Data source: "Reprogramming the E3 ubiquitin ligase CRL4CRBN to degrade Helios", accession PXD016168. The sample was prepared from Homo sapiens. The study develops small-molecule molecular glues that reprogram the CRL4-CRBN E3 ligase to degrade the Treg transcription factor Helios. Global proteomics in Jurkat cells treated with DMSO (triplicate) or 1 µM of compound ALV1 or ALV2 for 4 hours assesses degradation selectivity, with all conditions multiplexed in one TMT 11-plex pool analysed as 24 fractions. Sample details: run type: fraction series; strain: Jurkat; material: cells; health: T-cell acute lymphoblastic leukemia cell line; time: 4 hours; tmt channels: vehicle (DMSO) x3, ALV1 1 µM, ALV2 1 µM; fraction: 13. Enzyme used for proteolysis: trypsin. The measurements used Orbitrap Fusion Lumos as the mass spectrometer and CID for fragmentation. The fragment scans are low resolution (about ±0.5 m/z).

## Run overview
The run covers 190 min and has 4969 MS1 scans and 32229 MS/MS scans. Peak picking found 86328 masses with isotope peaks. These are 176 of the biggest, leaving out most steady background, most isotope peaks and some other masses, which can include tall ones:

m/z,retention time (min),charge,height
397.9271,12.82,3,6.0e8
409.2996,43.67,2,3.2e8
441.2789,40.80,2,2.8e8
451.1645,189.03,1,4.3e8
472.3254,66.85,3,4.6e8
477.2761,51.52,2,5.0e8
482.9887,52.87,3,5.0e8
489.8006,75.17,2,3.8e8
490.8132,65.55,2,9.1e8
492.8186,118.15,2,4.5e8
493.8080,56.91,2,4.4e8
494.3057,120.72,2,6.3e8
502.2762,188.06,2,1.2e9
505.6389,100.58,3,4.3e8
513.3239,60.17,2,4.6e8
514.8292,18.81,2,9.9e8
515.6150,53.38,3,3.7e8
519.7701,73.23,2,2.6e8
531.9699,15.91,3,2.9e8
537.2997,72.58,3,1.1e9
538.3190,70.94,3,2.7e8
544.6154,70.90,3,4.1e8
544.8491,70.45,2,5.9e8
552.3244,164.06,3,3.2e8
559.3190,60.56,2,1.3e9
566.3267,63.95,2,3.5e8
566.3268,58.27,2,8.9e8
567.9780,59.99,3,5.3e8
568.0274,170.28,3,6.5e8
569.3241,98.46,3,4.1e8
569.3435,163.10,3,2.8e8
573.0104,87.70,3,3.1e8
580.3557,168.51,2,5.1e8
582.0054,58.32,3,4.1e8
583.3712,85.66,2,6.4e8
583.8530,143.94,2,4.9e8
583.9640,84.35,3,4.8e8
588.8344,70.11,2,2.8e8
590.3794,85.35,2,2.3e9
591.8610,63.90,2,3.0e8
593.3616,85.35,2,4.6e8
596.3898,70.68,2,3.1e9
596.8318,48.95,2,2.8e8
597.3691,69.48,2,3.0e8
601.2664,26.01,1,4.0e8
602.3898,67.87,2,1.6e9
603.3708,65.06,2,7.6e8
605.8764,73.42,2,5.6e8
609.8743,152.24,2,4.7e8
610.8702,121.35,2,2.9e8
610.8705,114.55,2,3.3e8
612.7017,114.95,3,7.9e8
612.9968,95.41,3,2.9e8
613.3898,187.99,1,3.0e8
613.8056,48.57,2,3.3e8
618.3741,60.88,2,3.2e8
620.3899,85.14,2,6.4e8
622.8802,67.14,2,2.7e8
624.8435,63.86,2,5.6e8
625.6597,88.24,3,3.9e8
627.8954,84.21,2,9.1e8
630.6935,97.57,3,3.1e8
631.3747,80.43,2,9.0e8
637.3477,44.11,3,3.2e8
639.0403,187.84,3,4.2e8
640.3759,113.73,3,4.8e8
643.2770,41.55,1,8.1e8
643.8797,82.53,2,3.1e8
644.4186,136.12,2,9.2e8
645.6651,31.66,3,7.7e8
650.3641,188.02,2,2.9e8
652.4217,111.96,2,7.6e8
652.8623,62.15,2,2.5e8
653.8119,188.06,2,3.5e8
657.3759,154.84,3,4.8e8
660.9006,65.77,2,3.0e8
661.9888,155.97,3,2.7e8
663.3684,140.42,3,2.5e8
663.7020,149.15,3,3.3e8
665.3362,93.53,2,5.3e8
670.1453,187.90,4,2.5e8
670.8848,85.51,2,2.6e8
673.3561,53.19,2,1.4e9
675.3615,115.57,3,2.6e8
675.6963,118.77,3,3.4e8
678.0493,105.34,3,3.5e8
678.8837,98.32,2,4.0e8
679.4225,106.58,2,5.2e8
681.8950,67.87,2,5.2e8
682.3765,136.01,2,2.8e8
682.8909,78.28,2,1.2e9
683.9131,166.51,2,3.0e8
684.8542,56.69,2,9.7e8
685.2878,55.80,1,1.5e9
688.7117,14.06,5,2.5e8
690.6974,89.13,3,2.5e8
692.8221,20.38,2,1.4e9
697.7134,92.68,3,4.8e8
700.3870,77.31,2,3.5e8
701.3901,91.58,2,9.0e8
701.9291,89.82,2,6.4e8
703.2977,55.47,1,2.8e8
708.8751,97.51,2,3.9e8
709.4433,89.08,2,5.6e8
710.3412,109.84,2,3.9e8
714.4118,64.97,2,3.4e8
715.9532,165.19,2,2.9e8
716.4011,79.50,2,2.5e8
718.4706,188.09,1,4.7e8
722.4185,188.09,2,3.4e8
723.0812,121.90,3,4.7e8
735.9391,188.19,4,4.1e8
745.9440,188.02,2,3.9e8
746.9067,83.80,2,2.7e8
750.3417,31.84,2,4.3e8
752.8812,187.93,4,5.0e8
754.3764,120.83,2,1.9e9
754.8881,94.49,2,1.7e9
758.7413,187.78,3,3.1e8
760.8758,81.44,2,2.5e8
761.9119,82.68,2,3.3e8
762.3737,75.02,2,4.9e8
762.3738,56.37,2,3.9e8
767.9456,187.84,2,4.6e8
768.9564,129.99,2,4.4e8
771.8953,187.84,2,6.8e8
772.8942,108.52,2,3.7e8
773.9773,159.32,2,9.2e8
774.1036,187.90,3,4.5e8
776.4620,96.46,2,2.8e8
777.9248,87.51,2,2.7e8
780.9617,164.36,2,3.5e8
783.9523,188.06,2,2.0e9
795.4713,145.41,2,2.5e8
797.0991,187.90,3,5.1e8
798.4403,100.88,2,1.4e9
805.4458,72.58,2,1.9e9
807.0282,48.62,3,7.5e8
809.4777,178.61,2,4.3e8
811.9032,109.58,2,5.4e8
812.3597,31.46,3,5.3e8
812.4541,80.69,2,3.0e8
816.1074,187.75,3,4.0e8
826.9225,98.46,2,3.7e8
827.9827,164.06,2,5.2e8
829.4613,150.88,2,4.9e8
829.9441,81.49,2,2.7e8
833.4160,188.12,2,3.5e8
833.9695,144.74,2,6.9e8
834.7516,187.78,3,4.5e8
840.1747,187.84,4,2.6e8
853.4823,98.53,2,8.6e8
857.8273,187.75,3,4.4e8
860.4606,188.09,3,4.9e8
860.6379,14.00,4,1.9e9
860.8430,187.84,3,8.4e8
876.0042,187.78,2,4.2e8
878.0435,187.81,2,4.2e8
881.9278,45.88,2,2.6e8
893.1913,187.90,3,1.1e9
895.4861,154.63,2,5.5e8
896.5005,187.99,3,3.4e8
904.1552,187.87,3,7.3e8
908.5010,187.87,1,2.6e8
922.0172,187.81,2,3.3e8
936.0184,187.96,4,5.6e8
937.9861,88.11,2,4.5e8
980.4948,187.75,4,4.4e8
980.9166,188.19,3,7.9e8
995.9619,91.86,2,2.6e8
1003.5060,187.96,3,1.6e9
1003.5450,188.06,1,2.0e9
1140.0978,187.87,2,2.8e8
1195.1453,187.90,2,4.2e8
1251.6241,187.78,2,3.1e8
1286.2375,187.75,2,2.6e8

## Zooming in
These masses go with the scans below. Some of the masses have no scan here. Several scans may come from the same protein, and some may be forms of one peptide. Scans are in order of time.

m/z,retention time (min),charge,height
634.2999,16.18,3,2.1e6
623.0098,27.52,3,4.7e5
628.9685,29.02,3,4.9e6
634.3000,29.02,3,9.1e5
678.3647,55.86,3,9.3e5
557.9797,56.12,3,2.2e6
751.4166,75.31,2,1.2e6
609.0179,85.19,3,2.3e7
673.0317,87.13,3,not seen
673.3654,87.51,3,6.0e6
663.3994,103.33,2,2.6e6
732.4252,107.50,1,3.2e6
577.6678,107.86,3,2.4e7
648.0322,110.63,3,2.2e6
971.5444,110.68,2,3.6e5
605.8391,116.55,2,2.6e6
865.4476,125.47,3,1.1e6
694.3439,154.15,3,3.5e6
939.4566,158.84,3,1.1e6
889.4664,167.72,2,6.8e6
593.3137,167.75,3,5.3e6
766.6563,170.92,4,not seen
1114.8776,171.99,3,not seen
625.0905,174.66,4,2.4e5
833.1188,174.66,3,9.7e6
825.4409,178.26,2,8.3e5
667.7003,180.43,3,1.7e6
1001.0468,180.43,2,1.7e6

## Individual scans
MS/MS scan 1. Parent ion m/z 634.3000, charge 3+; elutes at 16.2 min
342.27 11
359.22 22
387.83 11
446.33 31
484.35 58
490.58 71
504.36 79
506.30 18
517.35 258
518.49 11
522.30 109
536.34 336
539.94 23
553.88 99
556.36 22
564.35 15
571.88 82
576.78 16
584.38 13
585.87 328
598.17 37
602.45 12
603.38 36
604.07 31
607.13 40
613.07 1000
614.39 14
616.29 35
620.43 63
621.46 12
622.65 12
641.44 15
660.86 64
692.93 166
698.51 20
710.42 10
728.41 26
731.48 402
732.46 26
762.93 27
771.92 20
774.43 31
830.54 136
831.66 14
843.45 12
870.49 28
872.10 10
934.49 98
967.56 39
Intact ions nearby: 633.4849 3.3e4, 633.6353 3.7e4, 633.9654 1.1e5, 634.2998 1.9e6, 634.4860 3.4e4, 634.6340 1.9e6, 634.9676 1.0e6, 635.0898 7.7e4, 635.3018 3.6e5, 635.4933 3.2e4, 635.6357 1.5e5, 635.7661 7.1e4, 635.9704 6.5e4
Labelled peaks: 446.33 is y4, 517.35 is y5 +A, 731.48 is y7 +VD, 830.54 is y8 +V, 967.56 is y9 +H, 484.35 is y9^2, 698.51 is y13^2, 620.43 is b3 +[+229.1629]-M[+15.9949]EN, 774.43 is b5 +PG, 934.49 is b6 +C[+57.0215], 536.34 is b7^2 +H, 585.87 is b8^2 +V, 692.93 is b10^2 +VD, 728.41 is b11^2 +A, 603.38 is b3-NH3, 518.49 is y5 13C, 621.46 is b3 13C, 732.46 is y7 13C, 831.66 is y8 13C
Rank 1: [+229.1629]-M[+15.9949]ENPGC[+57.0215]HVVDASPSR, high
From: UMP-CMP kinase 2, mitochondrial (CMPK2, Q5EBM0)

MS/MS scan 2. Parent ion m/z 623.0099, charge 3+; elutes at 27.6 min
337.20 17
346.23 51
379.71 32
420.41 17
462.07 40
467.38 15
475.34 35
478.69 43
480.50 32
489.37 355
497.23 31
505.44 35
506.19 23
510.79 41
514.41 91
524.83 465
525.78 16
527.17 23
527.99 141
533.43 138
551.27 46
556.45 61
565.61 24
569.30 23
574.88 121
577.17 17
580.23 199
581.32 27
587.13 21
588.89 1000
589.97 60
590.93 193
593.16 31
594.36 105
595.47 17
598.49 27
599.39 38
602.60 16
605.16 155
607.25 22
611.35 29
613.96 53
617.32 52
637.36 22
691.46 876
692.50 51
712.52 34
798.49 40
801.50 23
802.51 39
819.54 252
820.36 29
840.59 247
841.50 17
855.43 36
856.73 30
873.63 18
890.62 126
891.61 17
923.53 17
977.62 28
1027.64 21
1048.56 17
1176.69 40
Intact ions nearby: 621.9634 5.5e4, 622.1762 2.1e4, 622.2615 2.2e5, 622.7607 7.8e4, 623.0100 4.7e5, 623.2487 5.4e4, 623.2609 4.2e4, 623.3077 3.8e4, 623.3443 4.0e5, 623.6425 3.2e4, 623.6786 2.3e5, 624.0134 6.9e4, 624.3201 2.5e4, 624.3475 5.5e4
Labelled peaks: 594.36 is y5, 691.46 is y6 +P, 346.23 is y6^2, 819.54 is y7 +Q, 890.62 is y8 +A, 1027.64 is y9 +H, 599.39 is b5, 712.52 is b6 +L, 840.59 is b7 +Q, 977.62 is b8 +H, 489.37 is b8^2, 1048.56 is b9 +A, 524.83 is b9^2, 1176.69 is b10 +Q, 588.89 is b10^2, 637.36 is b11^2 +P, 798.49 is b14^2 +PPQ, 801.50 is y7-H2O, 802.51 is y7-NH3, 514.41 is y9^2 or y15^3, 580.23 is b10-H2O^2 or b10-NH3^2, 595.47 is y5 13C, 692.50 is y6 13C, 820.36 is y7 13C, 841.50 is b7 13C, 891.61 is y8 13C
Rank 1: [+229.1629]-PGAGSLQHAQPPPQPR, high
From: 3-phosphoinositide-dependent protein kinase 1 (PDPK1, O15530) (or a close relative)

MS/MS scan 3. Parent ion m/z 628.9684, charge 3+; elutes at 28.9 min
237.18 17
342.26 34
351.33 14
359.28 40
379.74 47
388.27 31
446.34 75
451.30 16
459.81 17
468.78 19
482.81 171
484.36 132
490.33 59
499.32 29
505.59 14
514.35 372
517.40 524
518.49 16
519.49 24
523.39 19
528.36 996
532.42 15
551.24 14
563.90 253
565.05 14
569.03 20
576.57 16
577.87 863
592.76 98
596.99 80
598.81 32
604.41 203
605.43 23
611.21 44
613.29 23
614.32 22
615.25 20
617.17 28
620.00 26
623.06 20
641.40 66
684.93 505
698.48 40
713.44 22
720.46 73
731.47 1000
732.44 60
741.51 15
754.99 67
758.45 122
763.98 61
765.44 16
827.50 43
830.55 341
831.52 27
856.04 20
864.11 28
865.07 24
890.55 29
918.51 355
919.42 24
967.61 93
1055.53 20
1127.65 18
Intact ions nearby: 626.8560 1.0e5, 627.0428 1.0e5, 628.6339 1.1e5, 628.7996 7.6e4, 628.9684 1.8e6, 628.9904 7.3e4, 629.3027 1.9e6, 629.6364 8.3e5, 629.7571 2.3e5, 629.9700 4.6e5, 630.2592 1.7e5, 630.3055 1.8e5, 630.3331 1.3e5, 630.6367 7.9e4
Compared with scan 1, the neutral mass is about 15.99 Da lighter. Shared peaks include scan 1's y4, y5, y7, y8, y9, y9^2 and y13^2. Moved by the same mass, divided by the ion's charge: scan 1's b3 to 604.41, b5 to 758.45, b6 to 918.51, b7^2 to 528.36, b8^2 to 577.87.
Labelled peaks: 359.28 is y3 +PSR, 446.34 is y4 +S, 517.40 is y5 +A, 731.47 is y7 +VD, 830.55 is y8 +V, 967.61 is y9 +H, 484.36 is y9^2, 1127.65 is y10 +C[+57.0215], 592.76 is y11^2 +G, 641.40 is y12^2 +P, 698.48 is y13^2 +N, 490.33 is b2 +[+229.1629]-ME, 604.41 is b3 +N, 758.45 is b5 +PG, 918.51 is b6 +C[+57.0215], 1055.53 is b7 +H, 528.36 is b7^2, 577.87 is b8^2 +V, 684.93 is b10^2 +VD, 720.46 is b11^2 +A, 763.98 is b12^2 +S, 342.26 is y3-NH3, 499.32 is y5-H2O, 713.44 is y7-H2O, 890.55 is a6, 518.49 is y5 13C, 605.43 is b3 13C, 732.44 is y7 13C, 831.52 is y8 13C, 919.42 is b6 13C
Rank 1: [+229.1629]-MENPGC[+57.0215]HVVDASPSR, high
From: UMP-CMP kinase 2, mitochondrial (CMPK2, Q5EBM0)

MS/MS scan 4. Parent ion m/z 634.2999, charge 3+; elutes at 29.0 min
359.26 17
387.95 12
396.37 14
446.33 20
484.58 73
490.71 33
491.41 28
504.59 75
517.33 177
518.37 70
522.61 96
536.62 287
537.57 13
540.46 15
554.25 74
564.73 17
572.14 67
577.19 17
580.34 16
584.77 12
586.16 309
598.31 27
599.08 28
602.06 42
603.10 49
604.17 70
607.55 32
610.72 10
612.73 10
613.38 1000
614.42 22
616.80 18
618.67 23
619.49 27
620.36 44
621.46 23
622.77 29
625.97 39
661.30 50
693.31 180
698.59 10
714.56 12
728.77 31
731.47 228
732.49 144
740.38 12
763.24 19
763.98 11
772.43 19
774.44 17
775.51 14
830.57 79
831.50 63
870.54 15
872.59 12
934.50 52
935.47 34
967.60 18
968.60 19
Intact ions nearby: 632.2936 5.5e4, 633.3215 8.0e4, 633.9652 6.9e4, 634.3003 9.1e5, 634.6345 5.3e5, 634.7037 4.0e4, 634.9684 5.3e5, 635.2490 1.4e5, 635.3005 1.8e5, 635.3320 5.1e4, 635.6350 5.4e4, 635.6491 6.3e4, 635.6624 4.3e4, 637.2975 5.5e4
Same precursor as scan 1, but 13 min later. The peaks in common include scan 1's b7^2, b8^2, b10^2, y4, y5, y7, y8 and y9^2.
Labelled peaks: 446.33 is y4, 517.33 is y5 +A, 731.47 is y7 +VD, 830.57 is y8 +V, 484.58 is y9^2 +H, 620.36 is b3 +[+229.1629]-M[+15.9949]EN, 934.50 is b6 +PGC[+57.0215], 536.62 is b7^2 +H, 586.16 is b8^2 +V, 693.31 is b10^2 +VD, 518.37 is y5 13C, 621.46 is b3 13C, 935.47 is b6 13C
Rank 1: [+229.1629]-M[+15.9949]ENPGC[+57.0215]HVVDASPSR, high
From: UMP-CMP kinase 2, mitochondrial (CMPK2, Q5EBM0)

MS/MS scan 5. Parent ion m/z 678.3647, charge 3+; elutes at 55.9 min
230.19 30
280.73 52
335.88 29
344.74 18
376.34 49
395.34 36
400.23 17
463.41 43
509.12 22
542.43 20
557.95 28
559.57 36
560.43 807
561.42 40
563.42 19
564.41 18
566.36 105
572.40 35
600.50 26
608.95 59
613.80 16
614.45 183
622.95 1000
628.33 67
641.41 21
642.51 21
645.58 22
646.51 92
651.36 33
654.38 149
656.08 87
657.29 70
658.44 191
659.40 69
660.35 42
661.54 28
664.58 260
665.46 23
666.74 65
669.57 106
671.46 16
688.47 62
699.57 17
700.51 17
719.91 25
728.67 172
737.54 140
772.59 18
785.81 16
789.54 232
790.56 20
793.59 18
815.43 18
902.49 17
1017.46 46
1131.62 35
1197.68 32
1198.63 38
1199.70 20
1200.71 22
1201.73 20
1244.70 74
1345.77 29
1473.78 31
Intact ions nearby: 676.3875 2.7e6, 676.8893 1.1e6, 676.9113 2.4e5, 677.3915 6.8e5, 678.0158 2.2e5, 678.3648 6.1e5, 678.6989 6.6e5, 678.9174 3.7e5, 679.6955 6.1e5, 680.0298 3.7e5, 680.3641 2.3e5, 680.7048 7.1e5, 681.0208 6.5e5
Labelled peaks: 376.34 is y1 +K[+229.1629], 463.41 is y2 +S, 560.43 is y3 +P, 280.73 is y3^2, 688.47 is y4 +Q, 789.54 is y5 +T, 395.34 is y5^2, 572.40 is b3 +[+229.1629]-LDN, 1017.46 is b7, 1131.62 is b8 +N, 566.36 is b8^2, 1244.70 is b9 +I, 622.95 is b9^2, 1345.77 is b10 +T, 1473.78 is b11 +Q, 737.54 is b11^2, 641.41 is b4-H2O, 664.58 is b10-H2O^2, 728.67 is b11-H2O^2, 561.42 is y3 13C, 790.56 is y5 13C
Rank 1: [+229.1629]-LDNSPNM[+15.9949]NITQPSK[+229.1629], high
From: Nuclear receptor coactivator 3 (NCOA3, Q9Y6Q9)

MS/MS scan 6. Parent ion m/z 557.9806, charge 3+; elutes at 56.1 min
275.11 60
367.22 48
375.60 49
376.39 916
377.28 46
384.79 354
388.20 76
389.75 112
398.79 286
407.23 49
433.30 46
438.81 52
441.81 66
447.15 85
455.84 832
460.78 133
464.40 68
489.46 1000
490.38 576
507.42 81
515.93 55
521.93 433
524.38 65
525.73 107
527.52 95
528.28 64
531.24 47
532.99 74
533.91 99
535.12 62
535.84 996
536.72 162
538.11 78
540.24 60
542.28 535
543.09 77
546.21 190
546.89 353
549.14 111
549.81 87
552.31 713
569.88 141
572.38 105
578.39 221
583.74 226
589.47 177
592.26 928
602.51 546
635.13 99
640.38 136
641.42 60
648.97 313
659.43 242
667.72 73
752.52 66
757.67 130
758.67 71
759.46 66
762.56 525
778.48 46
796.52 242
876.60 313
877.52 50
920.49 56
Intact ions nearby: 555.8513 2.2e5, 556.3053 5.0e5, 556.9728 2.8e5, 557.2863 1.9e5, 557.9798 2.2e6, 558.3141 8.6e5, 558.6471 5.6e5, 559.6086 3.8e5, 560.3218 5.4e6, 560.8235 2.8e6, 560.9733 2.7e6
Labelled peaks: 376.39 is y1 +K[+229.1629], 489.46 is y2 +I, 602.51 is y3 +L, 762.56 is y4 +C[+57.0215], 876.60 is y5 +N, 438.81 is y5^2, 507.42 is y6^2 +H, 572.38 is b3 +[+229.1629]-DLN, 659.43 is b4 +S, 796.52 is b5 +H, 398.79 is b5^2, 455.84 is b6^2 +N, 535.84 is b7^2 +C[+57.0215], 592.26 is b8^2 +L, 648.97 is b9^2 +I, 778.48 is b5-H2O, 389.75 is b5-H2O^2, 552.31 is p-H2O^3, 377.28 is y1 13C, 877.52 is y5 13C
Rank 1: [+229.1629]-DLNSHNC[+57.0215]LIK[+229.1629], high
From: LIM domain kinase 2 (LIMK2, P53671)

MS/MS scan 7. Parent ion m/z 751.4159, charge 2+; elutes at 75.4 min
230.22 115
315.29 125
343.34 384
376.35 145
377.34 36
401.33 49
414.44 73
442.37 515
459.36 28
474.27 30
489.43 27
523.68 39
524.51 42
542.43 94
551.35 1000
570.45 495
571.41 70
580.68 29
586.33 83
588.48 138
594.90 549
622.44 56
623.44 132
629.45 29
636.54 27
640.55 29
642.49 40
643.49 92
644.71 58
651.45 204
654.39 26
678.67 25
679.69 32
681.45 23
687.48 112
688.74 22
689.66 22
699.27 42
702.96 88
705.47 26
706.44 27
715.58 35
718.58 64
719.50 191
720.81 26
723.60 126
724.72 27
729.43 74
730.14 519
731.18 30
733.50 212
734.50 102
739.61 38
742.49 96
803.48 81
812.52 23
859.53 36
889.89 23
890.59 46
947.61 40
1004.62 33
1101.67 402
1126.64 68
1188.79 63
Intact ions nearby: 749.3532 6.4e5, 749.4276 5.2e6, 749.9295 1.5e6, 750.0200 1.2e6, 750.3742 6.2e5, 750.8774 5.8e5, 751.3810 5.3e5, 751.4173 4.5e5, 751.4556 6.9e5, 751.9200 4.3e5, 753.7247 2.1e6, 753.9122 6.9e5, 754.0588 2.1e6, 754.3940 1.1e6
Labelled peaks: 376.35 is y1 +K[+229.1629], 489.43 is y2 +I, 643.49 is y4 +GP, 803.48 is y5 +C[+57.0215], 890.59 is y6 +S, 947.61 is y7 +G, 474.27 is y7^2, 1004.62 is y8 +G, 1101.67 is y9 +P, 551.35 is y9^2, 1188.79 is y10 +S, 594.90 is y10^2, 651.45 is y11^2 +L, 401.33 is b4, 859.53 is b9, 1126.64 is b12 +GPI, 542.43 is y9-H2O^2, 681.45 is b8-H2O, 742.49 is p-H2O^2, 377.34 is y1 13C
Rank 1: SILSPGGSC[+57.0215]GPIK[+229.1629], high
From: General transcription factor II-I (GTF2I, P78347)

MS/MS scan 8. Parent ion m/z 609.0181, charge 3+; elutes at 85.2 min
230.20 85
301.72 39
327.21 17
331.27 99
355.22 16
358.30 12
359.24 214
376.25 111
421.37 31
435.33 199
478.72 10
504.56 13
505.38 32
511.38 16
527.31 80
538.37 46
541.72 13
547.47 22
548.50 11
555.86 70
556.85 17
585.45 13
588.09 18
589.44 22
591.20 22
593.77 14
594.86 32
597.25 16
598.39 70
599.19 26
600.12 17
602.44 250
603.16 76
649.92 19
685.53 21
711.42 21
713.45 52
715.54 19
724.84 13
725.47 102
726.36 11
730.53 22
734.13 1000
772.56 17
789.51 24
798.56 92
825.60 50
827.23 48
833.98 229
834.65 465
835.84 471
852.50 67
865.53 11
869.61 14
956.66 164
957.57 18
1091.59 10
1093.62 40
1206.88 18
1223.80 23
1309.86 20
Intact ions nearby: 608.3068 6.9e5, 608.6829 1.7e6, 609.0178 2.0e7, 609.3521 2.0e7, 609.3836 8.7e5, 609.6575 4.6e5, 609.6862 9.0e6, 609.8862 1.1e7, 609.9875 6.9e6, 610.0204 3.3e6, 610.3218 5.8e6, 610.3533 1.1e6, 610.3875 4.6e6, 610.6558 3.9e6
Labelled peaks: 376.25 is y1 +K[+229.1629], 505.38 is y2 +E, 602.44 is y3 +P, 301.72 is y3^2, 956.66 is y7, 685.53 is y10^2 +AWR, 734.13 is y11^2 +P, 359.24 is b1 +[+229.1629]-E, 713.45 is b4 +PAW, 435.33 is b5^2 +R, 555.86 is b8^2 +PSG, 1223.80 is b9 +I, 421.37 is y6-H2O^2, 852.50 is b5-NH3, 1093.62 is b8-NH3, 331.27 is a1, 957.57 is y7 13C
Rank 1: [+229.1629]-EPAWRPSGIPEK[+229.1629], high
From: Polyamine-modulated factor 1 (PMF1, Q6P1K2)

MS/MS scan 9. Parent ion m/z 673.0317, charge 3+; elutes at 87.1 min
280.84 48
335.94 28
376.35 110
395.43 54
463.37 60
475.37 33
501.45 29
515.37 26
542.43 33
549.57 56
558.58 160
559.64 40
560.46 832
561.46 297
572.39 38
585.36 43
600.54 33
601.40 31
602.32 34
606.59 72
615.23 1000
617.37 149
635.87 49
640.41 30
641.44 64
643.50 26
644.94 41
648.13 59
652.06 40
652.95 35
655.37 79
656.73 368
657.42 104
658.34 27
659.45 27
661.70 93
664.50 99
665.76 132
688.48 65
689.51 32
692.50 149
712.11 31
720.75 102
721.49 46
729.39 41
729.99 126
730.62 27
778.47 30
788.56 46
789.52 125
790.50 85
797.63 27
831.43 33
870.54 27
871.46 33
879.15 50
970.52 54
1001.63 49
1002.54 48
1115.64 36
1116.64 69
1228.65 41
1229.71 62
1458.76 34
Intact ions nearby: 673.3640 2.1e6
Against scan 5, the neutral mass is about 16.00 Da lighter. Shared peaks include that scan's b3, y1, y2, y3, y3^2, y4, y5 and y5^2. Moved by the same mass, divided by the ion's charge: that scan's b7 to 1001.63, b8 to 1115.64, b8^2 to 558.58, b9 to 1228.65, b9^2 to 615.23.
Labelled peaks: 376.35 is y1 +K[+229.1629], 463.37 is y2 +S, 560.46 is y3 +P, 280.84 is y3^2, 688.48 is y4 +Q, 789.52 is y5 +T, 395.43 is y5^2, 572.39 is b3 +[+229.1629]-LDN, 870.54 is b6 +SPN, 1001.63 is b7 +M, 501.45 is b7^2, 1115.64 is b8 +N, 558.58 is b8^2, 1228.65 is b9 +I, 615.23 is b9^2, 665.76 is b10^2 +T, 729.39 is b11^2 +Q, 542.43 is y3-H2O, 641.44 is b4-H2O, 656.73 is b10-H2O^2, 720.75 is b11-H2O^2, 561.46 is y3 13C, 689.51 is y4 13C
Rank 1: [+229.1629]-LDNSPNMNITQPSK[+229.1629], high
From: Nuclear receptor coactivator 3 (NCOA3, Q9Y6Q9)

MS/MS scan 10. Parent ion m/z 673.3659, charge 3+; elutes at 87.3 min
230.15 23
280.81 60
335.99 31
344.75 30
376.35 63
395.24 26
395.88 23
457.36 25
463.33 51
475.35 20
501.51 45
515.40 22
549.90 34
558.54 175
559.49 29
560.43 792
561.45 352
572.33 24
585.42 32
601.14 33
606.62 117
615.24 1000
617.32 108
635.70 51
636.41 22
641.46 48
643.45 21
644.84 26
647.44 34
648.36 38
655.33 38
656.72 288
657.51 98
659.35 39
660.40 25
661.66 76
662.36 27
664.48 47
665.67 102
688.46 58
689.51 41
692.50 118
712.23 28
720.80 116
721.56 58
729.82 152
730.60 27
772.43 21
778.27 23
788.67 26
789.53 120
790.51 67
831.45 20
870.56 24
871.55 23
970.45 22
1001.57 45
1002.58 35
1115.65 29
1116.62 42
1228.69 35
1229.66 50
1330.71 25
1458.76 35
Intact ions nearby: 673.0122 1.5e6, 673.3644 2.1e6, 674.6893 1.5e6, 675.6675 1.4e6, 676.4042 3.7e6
Labelled peaks: 376.35 is y1 +K[+229.1629], 463.33 is y2 +S, 560.43 is y3 +P, 280.81 is y3^2, 688.46 is y4 +Q, 344.75 is y4^2, 789.53 is y5 +T, 572.33 is b3 +[+229.1629]-LDN, 659.35 is b4 +S, 870.56 is b6 +PN, 1001.57 is b7 +M, 1115.65 is b8 +N, 558.54 is b8^2, 1228.69 is b9 +I, 615.24 is b9^2, 665.67 is b10^2 +T, 729.82 is b11^2 +Q, 641.46 is b4-H2O, 656.72 is b10-H2O^2, 720.80 is b11-H2O^2 or b11-NH3^2, 561.45 is y3 13C, 790.51 is y5 13C, 1002.58 is b7 13C
Rank 1: [+229.1629]-LDNSPNMNITQPSK[+229.1629] picked at isotope +1, low / [+229.1629]-LDNSPN[+0.9840]MNITQPSK[+229.1629], very low / [+229.1629]-LDNSPNMN[+0.9840]ITQPSK[+229.1629], very low
Either deamidation, or the instrument picked a heavier isotope.
From: Nuclear receptor coactivator 3 (NCOA3, Q9Y6Q9)

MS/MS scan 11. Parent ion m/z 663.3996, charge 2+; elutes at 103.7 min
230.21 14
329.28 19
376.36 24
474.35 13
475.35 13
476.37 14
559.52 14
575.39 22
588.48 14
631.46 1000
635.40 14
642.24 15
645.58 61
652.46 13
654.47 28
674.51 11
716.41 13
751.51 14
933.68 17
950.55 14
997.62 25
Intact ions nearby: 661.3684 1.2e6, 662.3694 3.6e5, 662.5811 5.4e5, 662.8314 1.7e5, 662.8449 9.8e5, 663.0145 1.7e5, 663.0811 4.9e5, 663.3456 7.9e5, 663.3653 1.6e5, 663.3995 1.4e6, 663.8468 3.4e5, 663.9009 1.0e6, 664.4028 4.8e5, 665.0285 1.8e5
Labelled peaks: 376.36 is y1 +K[+229.1629], 652.46 is y3 +M[+15.9949]E, 997.62 is y6 +FVV, 329.28 is b1 +[+229.1629]-V, 476.37 is b2 +F, 575.39 is b3 +V, 674.51 is b4 +V, 950.55 is b6 +M[+15.9949]E, 654.47 is p-H2O^2
Rank 1: [+229.1629]-VFVVM[+15.9949]EK[+229.1629], fairly high
From: Serine/threonine-protein kinase D2 (PRKD2, Q9BZL6) (or a close relative)

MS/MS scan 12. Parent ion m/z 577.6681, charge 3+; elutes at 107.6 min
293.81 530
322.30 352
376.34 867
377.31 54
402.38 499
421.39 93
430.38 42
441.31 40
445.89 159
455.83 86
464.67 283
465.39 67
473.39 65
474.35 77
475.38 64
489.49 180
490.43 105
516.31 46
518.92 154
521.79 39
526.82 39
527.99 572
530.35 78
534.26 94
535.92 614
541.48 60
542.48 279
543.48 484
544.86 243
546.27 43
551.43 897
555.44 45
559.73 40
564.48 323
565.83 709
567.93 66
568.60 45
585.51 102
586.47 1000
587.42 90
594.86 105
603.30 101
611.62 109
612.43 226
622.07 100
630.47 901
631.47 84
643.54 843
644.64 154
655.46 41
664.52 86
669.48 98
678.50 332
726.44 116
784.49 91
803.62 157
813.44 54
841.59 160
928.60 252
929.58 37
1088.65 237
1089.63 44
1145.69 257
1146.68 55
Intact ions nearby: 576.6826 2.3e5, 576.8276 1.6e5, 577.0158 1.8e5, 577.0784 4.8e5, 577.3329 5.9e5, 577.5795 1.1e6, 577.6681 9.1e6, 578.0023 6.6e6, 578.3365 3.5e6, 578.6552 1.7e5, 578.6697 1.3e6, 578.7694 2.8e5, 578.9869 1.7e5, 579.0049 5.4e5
Compared with scan 7, the neutral mass is about 229.17 Da heavier. The peaks in common include that scan's y1, y2, y4, y5, y7^2, y9^2 and y10^2. Moved by the same mass: that scan's b4 to 630.47, b9 to 1088.65.
Labelled peaks: 376.34 is y1 +K[+229.1629], 489.49 is y2 +I, 586.47 is y3 +P, 293.81 is y3^2, 643.54 is y4 +G, 322.30 is y4^2, 803.62 is y5 +C[+57.0215], 445.89 is y6^2 +S, 474.35 is y7^2 +G, 551.43 is y9^2 +PG, 594.86 is y10^2 +S, 430.38 is b2 +[+229.1629]-SI, 543.48 is b3 +L, 630.47 is b4 +S, 784.49 is b6 +PG, 841.59 is b7 +G, 421.39 is b7^2, 928.60 is b8 +S, 1088.65 is b9 +C[+57.0215], 544.86 is b9^2, 1145.69 is b10 +G, 622.07 is b11^2 +P, 678.50 is b12^2 +I, 542.48 is y9-H2O^2, 612.43 is b4-H2O, 455.83 is b8-H2O^2, 535.92 is b9-H2O^2, 564.48 is b10-H2O^2, 669.48 is b12-H2O^2, 402.38 is a2, 377.31 is y1 13C, 587.42 is y3 13C, 631.47 is b4 13C, 644.64 is y4 13C, 1089.63 is b9 13C, 1146.68 is b10 13C
Rank 1: [+229.1629]-SILSPGGSC[+57.0215]GPIK[+229.1629], high
From: General transcription factor II-I (GTF2I, P78347)

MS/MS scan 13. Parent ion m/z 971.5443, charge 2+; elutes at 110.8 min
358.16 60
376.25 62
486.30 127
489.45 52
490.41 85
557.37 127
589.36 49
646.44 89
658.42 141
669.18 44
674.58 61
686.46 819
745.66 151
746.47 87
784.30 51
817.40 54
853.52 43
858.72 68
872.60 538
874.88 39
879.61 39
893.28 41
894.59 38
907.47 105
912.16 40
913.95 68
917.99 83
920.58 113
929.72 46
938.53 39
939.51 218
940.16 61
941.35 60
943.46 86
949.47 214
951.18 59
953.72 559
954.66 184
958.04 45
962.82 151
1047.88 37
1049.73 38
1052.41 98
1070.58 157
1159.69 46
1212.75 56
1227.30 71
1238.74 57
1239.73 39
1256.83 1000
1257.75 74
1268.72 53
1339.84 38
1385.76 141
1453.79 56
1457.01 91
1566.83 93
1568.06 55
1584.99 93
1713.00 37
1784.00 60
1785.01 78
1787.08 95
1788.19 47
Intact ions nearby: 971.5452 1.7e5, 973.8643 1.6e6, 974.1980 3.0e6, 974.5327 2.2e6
Labelled peaks: 376.25 is y1 +K[+229.1629], 489.45 is y2 +L, 674.58 is y4 +AN, 872.60 is y6 +PT, 1159.69 is y8 +WT, 1256.83 is y9 +P, 1385.76 is y10 +E, 1457.01 is y11 +A, 1584.99 is y12 +Q, 358.16 is b1 +[+229.1629]-Q, 486.30 is b2 +Q, 557.37 is b3 +A, 686.46 is b4 +E, 1070.58 is b7 +PWT, 1268.72 is b9 +PT, 1339.84 is b10 +A, 1453.79 is b11 +N, 1566.83 is b12 +L, 1238.74 is y9-H2O, 658.42 is a4, 962.82 is p-H2O^2, 1257.75 is y9 13C
Rank 1: [+229.1629]-QQAEPWTPTANLK[+229.1629], high
From: Transcription factor E2F7 (E2F7, Q96AV8)

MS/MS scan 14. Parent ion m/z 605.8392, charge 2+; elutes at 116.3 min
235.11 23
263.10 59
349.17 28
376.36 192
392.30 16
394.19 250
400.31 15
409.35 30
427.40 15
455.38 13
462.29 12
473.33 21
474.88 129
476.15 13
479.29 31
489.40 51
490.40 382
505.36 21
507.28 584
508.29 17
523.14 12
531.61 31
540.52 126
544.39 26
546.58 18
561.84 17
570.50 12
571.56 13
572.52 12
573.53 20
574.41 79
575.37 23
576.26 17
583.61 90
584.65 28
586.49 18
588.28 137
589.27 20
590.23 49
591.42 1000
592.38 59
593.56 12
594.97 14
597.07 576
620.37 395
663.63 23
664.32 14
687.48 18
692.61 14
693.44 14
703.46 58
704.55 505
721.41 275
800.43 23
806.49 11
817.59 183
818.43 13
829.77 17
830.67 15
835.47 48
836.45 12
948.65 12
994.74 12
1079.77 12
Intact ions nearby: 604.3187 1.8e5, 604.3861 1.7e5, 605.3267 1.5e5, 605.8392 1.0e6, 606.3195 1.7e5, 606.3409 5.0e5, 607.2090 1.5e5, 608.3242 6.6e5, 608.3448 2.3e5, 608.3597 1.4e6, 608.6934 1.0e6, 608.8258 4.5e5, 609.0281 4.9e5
Labelled peaks: 376.36 is y1 +K[+229.1629], 490.40 is y2 +N, 591.42 is y3 +T, 704.55 is y4 +I, 817.59 is y5 +L, 409.35 is y5^2, 474.88 is y6^2 +M, 263.10 is b2 +DF, 394.19 is b3 +M, 507.28 is b4 +L, 620.37 is b5 +I, 721.41 is b6 +T, 835.47 is b7 +N, 473.33 is y2-NH3, 574.41 is y3-NH3, 489.40 is b4-H2O, 703.46 is b6-H2O, 235.11 is a2, 479.29 is a4, 597.07 is p-H2O^2, 508.29 is b4 13C, 575.37 is y3-NH3 13C, 836.45 is b7 13C
Rank 1: DFMLITNK[+229.1629], high
From: Protein Churchill (CHURC1, Q8WUH1)

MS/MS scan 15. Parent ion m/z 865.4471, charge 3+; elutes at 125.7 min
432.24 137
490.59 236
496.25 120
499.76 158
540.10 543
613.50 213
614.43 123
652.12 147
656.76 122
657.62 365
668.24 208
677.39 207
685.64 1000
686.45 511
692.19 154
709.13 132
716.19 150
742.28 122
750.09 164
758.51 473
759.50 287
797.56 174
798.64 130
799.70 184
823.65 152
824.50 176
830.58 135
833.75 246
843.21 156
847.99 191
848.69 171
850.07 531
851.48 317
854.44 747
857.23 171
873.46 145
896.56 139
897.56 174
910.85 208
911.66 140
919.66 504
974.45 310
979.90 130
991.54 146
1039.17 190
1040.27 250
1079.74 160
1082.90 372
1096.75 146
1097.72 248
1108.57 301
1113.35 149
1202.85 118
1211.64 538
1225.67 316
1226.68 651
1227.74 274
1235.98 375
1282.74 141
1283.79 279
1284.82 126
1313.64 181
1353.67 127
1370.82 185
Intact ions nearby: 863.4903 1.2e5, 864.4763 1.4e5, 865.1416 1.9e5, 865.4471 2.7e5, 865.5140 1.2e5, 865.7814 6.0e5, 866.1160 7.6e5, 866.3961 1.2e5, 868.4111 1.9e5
Labelled peaks: 432.24 is y4, 758.51 is y7 +PQT, 873.46 is y8 +N[+0.9840], 656.76 is y12^2, 685.64 is y13^2 +G, 750.09 is y14^2 +E, 799.70 is y15^2 +V, 850.07 is y16^2 +T, 668.24 is b4, 797.56 is b5 +E, 896.56 is b6 +V, 1096.75 is b8 +TV, 1225.67 is b9 +E, 1282.74 is b10 +G, 759.50 is y7 13C
Rank 1: [+229.1629]-VPEIEVTVEGPNNNN[+0.9840]PQTSAVR, low / [+229.1629]-VPEIEVTVEGPNNN[+0.9840]NPQTSAVR, very low / [+229.1629]-VPEIEVTVEGPNNNNPQ[+0.9840]TSAVR, very low / [+229.1629]-VPEIEVTVEGPNN[+0.9840]NNPQTSAVR, very low
Positional isomers that this scan does not fully resolve.
From: General transcription factor II-I (GTF2I, P78347), if the peptide is right

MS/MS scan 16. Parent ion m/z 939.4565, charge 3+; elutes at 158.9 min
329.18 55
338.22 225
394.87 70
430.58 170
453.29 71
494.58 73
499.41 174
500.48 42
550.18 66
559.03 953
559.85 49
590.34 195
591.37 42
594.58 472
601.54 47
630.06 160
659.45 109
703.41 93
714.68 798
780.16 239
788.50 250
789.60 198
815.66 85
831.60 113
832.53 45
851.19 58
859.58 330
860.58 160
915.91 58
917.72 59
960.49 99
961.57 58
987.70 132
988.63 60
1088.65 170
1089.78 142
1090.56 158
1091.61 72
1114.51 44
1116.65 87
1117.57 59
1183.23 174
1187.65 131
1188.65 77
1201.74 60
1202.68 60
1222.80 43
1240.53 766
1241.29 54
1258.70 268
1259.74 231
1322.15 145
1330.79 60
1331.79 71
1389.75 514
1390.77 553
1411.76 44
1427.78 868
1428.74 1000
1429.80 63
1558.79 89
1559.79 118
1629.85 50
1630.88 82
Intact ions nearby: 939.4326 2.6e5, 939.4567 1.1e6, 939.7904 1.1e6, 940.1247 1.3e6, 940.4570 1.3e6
Labelled peaks: 338.22 is y2 +YR, 453.29 is y3 +D, 590.34 is y4 +H, 703.41 is y5 +I, 960.49 is y7 +EQ, 1201.74 is y9 +IQ, 601.54 is y9^2, 1330.79 is y10 +E, 1427.78 is y11 +P, 714.68 is y11^2, 1558.79 is y12 +M, 780.16 is y12^2, 1629.85 is y13 +A, 815.66 is y13^2, 851.19 is y14^2 +A, 499.41 is b3 +[+229.1629]-GVL, 659.45 is b4 +C[+57.0215], 788.50 is b5 +E, 859.58 is b6 +A, 430.58 is b6^2, 987.70 is b7 +Q, 1116.65 is b8 +E, 559.03 is b8^2, 1187.65 is b9 +A, 594.58 is b9^2, 1258.70 is b10 +A, 630.06 is b10^2, 1389.75 is b11 +M, 1240.53 is b20^2, 831.60 is y6 or a6, 1088.65 is y8 or a8, 500.48 is b3 13C, 591.37 is y4 13C, 860.58 is b6 13C, 961.57 is y7 13C, 988.63 is b7 13C, 1117.57 is b8 13C, 1188.65 is b9 13C, 1259.74 is b10 13C, 1390.77 is b11 13C
Rank 1: [+229.1629]-GVLC[+57.0215]EAQEAAMPEIQEQIHDYR, high
From: Rho guanine nucleotide exchange factor 11 (ARHGEF11, O15085)

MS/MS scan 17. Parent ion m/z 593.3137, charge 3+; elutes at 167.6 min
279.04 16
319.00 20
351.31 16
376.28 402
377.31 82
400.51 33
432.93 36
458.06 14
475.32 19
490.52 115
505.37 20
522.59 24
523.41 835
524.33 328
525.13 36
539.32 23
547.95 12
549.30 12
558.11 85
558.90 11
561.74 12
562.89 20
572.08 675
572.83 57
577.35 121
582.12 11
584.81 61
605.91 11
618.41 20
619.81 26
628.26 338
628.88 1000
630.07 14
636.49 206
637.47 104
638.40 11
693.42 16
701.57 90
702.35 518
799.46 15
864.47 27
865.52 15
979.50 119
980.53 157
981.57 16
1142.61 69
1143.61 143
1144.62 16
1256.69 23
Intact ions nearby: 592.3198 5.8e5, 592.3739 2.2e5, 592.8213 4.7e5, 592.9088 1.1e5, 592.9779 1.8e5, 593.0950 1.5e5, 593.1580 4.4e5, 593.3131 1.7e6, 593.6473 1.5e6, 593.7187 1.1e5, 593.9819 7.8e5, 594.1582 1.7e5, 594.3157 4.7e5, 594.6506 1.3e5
Labelled peaks: 376.28 is y1 +K[+229.1629], 523.41 is y2 +F, 636.49 is y3 +L, 319.00 is y3^2, 400.51 is y4^2 +Y, 539.32 is y6^2 +YD, 475.32 is b2 +[+229.1629]-MN, 864.47 is b5 +PEY, 432.93 is b5^2, 979.50 is b6 +D, 490.52 is b6^2, 1142.61 is b7 +Y, 572.08 is b7^2, 628.26 is b8^2 +L, 505.37 is y2-H2O, 618.41 is y3-H2O, 562.89 is b7-H2O^2, 377.31 is y1 13C, 524.33 is y2 13C, 637.47 is y3 13C, 865.52 is b5 13C
Rank 1: [+229.1629]-MNPEYDYLFK[+229.1629], high
From: Ras-related protein Rab-1B (RAB1B, Q9H0U4) (or a close relative)

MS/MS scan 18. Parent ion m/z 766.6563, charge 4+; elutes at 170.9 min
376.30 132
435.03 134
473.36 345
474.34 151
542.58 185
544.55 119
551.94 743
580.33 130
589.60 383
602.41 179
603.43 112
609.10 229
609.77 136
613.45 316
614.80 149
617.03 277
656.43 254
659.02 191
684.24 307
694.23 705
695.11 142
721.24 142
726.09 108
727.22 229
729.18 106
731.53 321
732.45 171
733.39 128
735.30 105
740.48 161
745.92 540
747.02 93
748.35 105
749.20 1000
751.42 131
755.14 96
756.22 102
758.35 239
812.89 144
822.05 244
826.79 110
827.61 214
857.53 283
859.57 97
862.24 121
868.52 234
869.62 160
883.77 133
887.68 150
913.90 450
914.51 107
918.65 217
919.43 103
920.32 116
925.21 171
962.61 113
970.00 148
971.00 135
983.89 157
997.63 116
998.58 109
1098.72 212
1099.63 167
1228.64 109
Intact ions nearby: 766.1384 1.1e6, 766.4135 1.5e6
Labelled peaks: 602.41 is y5, 731.53 is y6 +E, 868.52 is y7 +H, 435.03 is y7^2, 997.63 is y8 +E, 544.55 is b5^2, 609.10 is b6^2 +E, 694.23 is b8^2 +VA, 883.77 is b11^2 +HEL, 589.60 is b11^3, 613.45 is b12^3 +A, 983.89 is b13^2 +E, 1098.72 is y9 or b15^2, 732.45 is y6 13C, 869.62 is y7 13C
Rank 1: [+229.1629]-K[+229.1629]EELEEVAHELAETEHENTVLR, high
From: Outer dense fiber protein 2 (ODF2, Q5BJF6)

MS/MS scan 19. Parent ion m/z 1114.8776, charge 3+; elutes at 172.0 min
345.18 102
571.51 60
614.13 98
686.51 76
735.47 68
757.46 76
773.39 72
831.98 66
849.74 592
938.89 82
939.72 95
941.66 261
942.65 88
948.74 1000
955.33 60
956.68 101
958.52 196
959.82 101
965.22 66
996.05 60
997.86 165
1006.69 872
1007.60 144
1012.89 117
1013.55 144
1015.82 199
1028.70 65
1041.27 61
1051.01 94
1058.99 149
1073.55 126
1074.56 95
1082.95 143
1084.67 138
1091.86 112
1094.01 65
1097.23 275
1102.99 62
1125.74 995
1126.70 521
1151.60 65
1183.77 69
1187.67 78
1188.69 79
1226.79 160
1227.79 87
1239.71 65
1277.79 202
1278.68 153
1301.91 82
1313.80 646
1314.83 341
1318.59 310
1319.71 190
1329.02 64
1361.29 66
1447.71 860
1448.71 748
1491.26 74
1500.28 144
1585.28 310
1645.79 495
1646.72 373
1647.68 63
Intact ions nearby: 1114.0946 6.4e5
Labelled peaks: 571.51 is y5, 686.51 is y6 +D, 941.66 is y9 +PSA, 1028.70 is y10 +S, 1125.74 is y11 +P, 1226.79 is y12 +T, 614.13 is y12^2, 1313.80 is y13 +S, 849.74 is y17^2, 948.74 is y19^2 +PT, 1012.89 is y20^2 +E, 958.52 is b7, 1073.55 is b8 +N[+0.9840], 1187.67 is b10 +GG, 1318.59 is b11 +M, 1447.71 is b12 +E, 1645.79 is b14 +PT, 1015.82 is b18^2, 1058.99 is b19^2 +S, 939.72 is y19-H2O^2, 1006.69 is b18-H2O^2, 345.18 is b1 or y3, 942.65 is y9 13C, 1074.56 is b8 13C, 1126.70 is y11 13C, 1227.79 is y12 13C, 1314.83 is y13 13C, 1319.71 is b11 13C, 1448.71 is b12 13C, 1646.72 is b14 13C
Rank 1: [+229.1629]-DPSSNDIN[+0.9840]GGMEPTPSTVSTPSPSADLLGLR, fairly high
From: AP-2 complex subunit alpha-1 (AP2A1, O95782)

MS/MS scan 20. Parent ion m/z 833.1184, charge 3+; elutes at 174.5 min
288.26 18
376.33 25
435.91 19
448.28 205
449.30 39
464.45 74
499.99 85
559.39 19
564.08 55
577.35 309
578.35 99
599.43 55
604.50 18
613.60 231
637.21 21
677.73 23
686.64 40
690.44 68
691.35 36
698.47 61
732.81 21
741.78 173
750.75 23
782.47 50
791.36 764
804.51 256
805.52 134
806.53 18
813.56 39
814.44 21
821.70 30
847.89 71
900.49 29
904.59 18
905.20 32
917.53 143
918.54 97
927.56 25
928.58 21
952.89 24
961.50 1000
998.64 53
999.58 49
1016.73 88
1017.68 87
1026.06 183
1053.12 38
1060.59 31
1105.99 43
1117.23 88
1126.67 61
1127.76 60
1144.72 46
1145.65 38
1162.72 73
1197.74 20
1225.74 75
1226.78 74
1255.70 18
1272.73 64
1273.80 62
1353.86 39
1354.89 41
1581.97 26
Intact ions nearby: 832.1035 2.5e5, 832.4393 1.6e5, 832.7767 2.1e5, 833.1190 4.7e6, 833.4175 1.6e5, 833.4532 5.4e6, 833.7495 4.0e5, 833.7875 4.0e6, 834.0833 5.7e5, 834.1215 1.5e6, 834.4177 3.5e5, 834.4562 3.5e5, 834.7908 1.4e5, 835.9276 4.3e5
Labelled peaks: 288.26 is y2 +LR, 448.28 is y3 +C[+57.0215], 577.35 is y4 +E, 690.44 is y5 +I, 804.51 is y6 +N, 917.53 is y7 +L, 1144.72 is y9 +QV, 1272.73 is y10 +Q, 686.64 is y11^2 +V, 750.75 is y12^2 +Q, 599.43 is b4, 698.47 is b5 +V, 813.56 is b6 +D, 927.56 is b8 +GG, 1225.74 is b11 +AQV, 613.60 is b11^2, 1353.86 is b12 +Q, 791.36 is b14^2 +QV, 961.50 is b17^2 +LNI, 1026.06 is b18^2 +E, 499.99 is b9^2 or y8-H2O^2, 741.78 is b13^2 or y12-H2O^2, 1016.73 is y8 or b18-H2O^2, 449.30 is y3 13C, 578.35 is y4 13C, 691.35 is y5 13C, 805.52 is y6 13C, 918.54 is y7 13C, 1145.65 is y9 13C, 1273.80 is y10 13C
Rank 1: [+229.1629]-VAAQVDGGAQVQQVLNIEC[+57.0215]LR, high
From: AP-2 complex subunit alpha-1 (AP2A1, O95782)

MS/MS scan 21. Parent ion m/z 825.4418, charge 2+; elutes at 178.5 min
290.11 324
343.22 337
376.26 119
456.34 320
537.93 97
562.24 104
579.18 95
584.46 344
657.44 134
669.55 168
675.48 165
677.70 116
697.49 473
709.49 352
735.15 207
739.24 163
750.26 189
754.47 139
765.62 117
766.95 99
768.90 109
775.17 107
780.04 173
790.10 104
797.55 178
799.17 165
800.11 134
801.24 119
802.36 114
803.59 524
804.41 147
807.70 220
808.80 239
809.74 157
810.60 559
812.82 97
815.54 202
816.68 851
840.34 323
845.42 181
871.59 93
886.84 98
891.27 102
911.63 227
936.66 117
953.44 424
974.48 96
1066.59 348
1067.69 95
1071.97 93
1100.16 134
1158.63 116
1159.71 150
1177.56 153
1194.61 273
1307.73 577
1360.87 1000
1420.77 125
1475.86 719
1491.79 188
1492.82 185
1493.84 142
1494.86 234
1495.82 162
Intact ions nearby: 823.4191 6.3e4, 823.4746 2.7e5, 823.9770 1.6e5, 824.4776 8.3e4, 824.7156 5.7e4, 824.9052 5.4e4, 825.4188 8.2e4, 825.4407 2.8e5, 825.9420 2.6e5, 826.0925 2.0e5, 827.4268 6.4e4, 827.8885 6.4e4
Labelled peaks: 290.11 is y2 +DR, 579.18 is y5 +SSD, 739.24 is y6 +C[+57.0215], 840.34 is y7 +T, 953.44 is y8 +L, 1066.59 is y9 +L, 1194.61 is y10 +Q, 1307.73 is y11 +L, 343.22 is b1 +[+229.1629]-L, 456.34 is b2 +L, 584.46 is b3 +Q, 697.49 is b4 +L, 810.60 is b5 +L, 911.63 is b6 +T, 1158.63 is b8 +C[+57.0215]S, 1360.87 is b10 +SD, 1475.86 is b11 +D, 562.24 is y5-NH3, 1177.56 is y10-NH3, 669.55 is a4, 816.68 is p-H2O^2, 1067.69 is y9 13C
Rank 1: [+229.1629]-LLQLLTC[+57.0215]SSDDR, high
From: Nuclear receptor coactivator 3 (NCOA3, Q9Y6Q9)

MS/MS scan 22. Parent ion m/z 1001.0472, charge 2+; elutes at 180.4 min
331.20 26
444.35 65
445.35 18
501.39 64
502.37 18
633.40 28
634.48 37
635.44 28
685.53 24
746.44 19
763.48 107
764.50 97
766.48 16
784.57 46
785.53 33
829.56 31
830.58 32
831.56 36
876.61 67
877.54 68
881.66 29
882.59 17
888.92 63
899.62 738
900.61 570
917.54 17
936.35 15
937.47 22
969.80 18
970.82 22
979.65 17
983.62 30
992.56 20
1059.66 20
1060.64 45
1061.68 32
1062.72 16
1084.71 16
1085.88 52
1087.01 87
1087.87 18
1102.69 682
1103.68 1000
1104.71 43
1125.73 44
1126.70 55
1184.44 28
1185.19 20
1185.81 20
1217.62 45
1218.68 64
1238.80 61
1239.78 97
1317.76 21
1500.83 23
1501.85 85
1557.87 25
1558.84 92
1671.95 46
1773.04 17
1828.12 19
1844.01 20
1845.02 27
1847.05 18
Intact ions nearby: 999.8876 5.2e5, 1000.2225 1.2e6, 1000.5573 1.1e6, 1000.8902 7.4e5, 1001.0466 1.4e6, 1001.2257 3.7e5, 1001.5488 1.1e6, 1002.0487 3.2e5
Labelled peaks: 763.48 is y7, 876.61 is y8 +I, 1102.69 is y10 +PE, 1217.62 is y11 +D, 1500.83 is y14 +PSV, 1557.87 is y15 +G, 331.20 is b1 +[+229.1629]-T, 444.35 is b2 +L, 501.39 is b3 +G, 685.53 is b5 +PS, 784.57 is b6 +V, 899.62 is b7 +D, 1125.73 is b9 +PE, 1238.80 is b10 +I, 746.44 is y7-NH3, 1084.71 is y10-H2O, 881.66 is b7-H2O, 1317.76 is b11-H2O, 445.35 is b2 13C, 502.37 is b3 13C
Rank 1: [+229.1629]-TLGPSVDPEIPSFSGLR, high
From: DnaJ homolog subfamily C member 14 (DNAJC14, Q6Y2X3)

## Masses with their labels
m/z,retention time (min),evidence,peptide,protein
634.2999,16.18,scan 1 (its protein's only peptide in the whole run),[+229.1629]-M[+15.9949]ENPGC[+57.0215]HVVDASPSR,CMPK2 (rests on one peptide)
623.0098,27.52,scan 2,[+229.1629]-PGAGSLQHAQPPPQPR,PDPK1 (or a close relative)
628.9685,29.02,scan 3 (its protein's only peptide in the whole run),[+229.1629]-MENPGC[+57.0215]HVVDASPSR,CMPK2 (rests on one peptide)
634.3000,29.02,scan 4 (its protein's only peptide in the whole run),[+229.1629]-M[+15.9949]ENPGC[+57.0215]HVVDASPSR,CMPK2 (rests on one peptide)
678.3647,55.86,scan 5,[+229.1629]-LDNSPNM[+15.9949]NITQPSK[+229.1629],NCOA3
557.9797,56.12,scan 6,[+229.1629]-DLNSHNC[+57.0215]LIK[+229.1629],LIMK2
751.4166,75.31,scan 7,SILSPGGSC[+57.0215]GPIK[+229.1629],GTF2I
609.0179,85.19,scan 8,[+229.1629]-EPAWRPSGIPEK[+229.1629],PMF1
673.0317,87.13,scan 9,[+229.1629]-LDNSPNMNITQPSK[+229.1629],NCOA3
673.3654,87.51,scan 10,[+229.1629]-LDNSPNMNITQPSK[+229.1629] picked at isotope +1 (uncertain),NCOA3
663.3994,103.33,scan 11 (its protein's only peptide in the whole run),[+229.1629]-VFVVM[+15.9949]EK[+229.1629],PRKD2 (or a close relative) (rests on one peptide)
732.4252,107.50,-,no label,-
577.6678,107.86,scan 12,[+229.1629]-SILSPGGSC[+57.0215]GPIK[+229.1629],GTF2I
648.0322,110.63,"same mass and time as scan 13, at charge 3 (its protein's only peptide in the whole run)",[+229.1629]-QQAEPWTPTANLK[+229.1629],E2F7 (rests on one peptide)
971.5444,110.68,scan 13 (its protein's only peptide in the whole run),[+229.1629]-QQAEPWTPTANLK[+229.1629],E2F7 (rests on one peptide)
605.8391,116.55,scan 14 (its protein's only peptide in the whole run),DFMLITNK[+229.1629],CHURC1 (rests on one peptide)
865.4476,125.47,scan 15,[+229.1629]-VPEIEVTVEGPNNNN[+0.9840]PQTSAVR (only a guess),"GTF2I, if the peptide is right"
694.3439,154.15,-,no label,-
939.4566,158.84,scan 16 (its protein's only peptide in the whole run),[+229.1629]-GVLC[+57.0215]EAQEAAMPEIQEQIHDYR,ARHGEF11 (rests on one peptide)
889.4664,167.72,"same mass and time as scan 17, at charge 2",[+229.1629]-MNPEYDYLFK[+229.1629],RAB1B (or a close relative)
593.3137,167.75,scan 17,[+229.1629]-MNPEYDYLFK[+229.1629],RAB1B (or a close relative)
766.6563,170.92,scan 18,[+229.1629]-K[+229.1629]EELEEVAHELAETEHENTVLR,ODF2
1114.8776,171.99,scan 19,[+229.1629]-DPSSNDIN[+0.9840]GGMEPTPSTVSTPSPSADLLGLR,AP2A1
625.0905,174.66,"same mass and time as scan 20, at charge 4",[+229.1629]-VAAQVDGGAQVQQVLNIEC[+57.0215]LR,AP2A1
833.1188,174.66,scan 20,[+229.1629]-VAAQVDGGAQVQQVLNIEC[+57.0215]LR,AP2A1
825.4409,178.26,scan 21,[+229.1629]-LLQLLTC[+57.0215]SSDDR,NCOA3
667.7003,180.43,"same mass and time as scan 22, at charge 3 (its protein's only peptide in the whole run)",[+229.1629]-TLGPSVDPEIPSFSGLR,DNAJC14 (rests on one peptide)
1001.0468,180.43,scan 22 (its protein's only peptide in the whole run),[+229.1629]-TLGPSVDPEIPSFSGLR,DNAJC14 (rests on one peptide)

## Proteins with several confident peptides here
- Scans 5, 9, 10 and 21: 2 peptides of Nuclear receptor coactivator 3 (NCOA3, Q9Y6Q9). These scans cover residues 548-561 and 621-632 of its 1424 residues.
- Scans 19 and 20: 2 peptides of AP-2 complex subunit alpha-1 (AP2A1, O95782). These scans cover residues 634-664 and 812-832 of its 977 residues.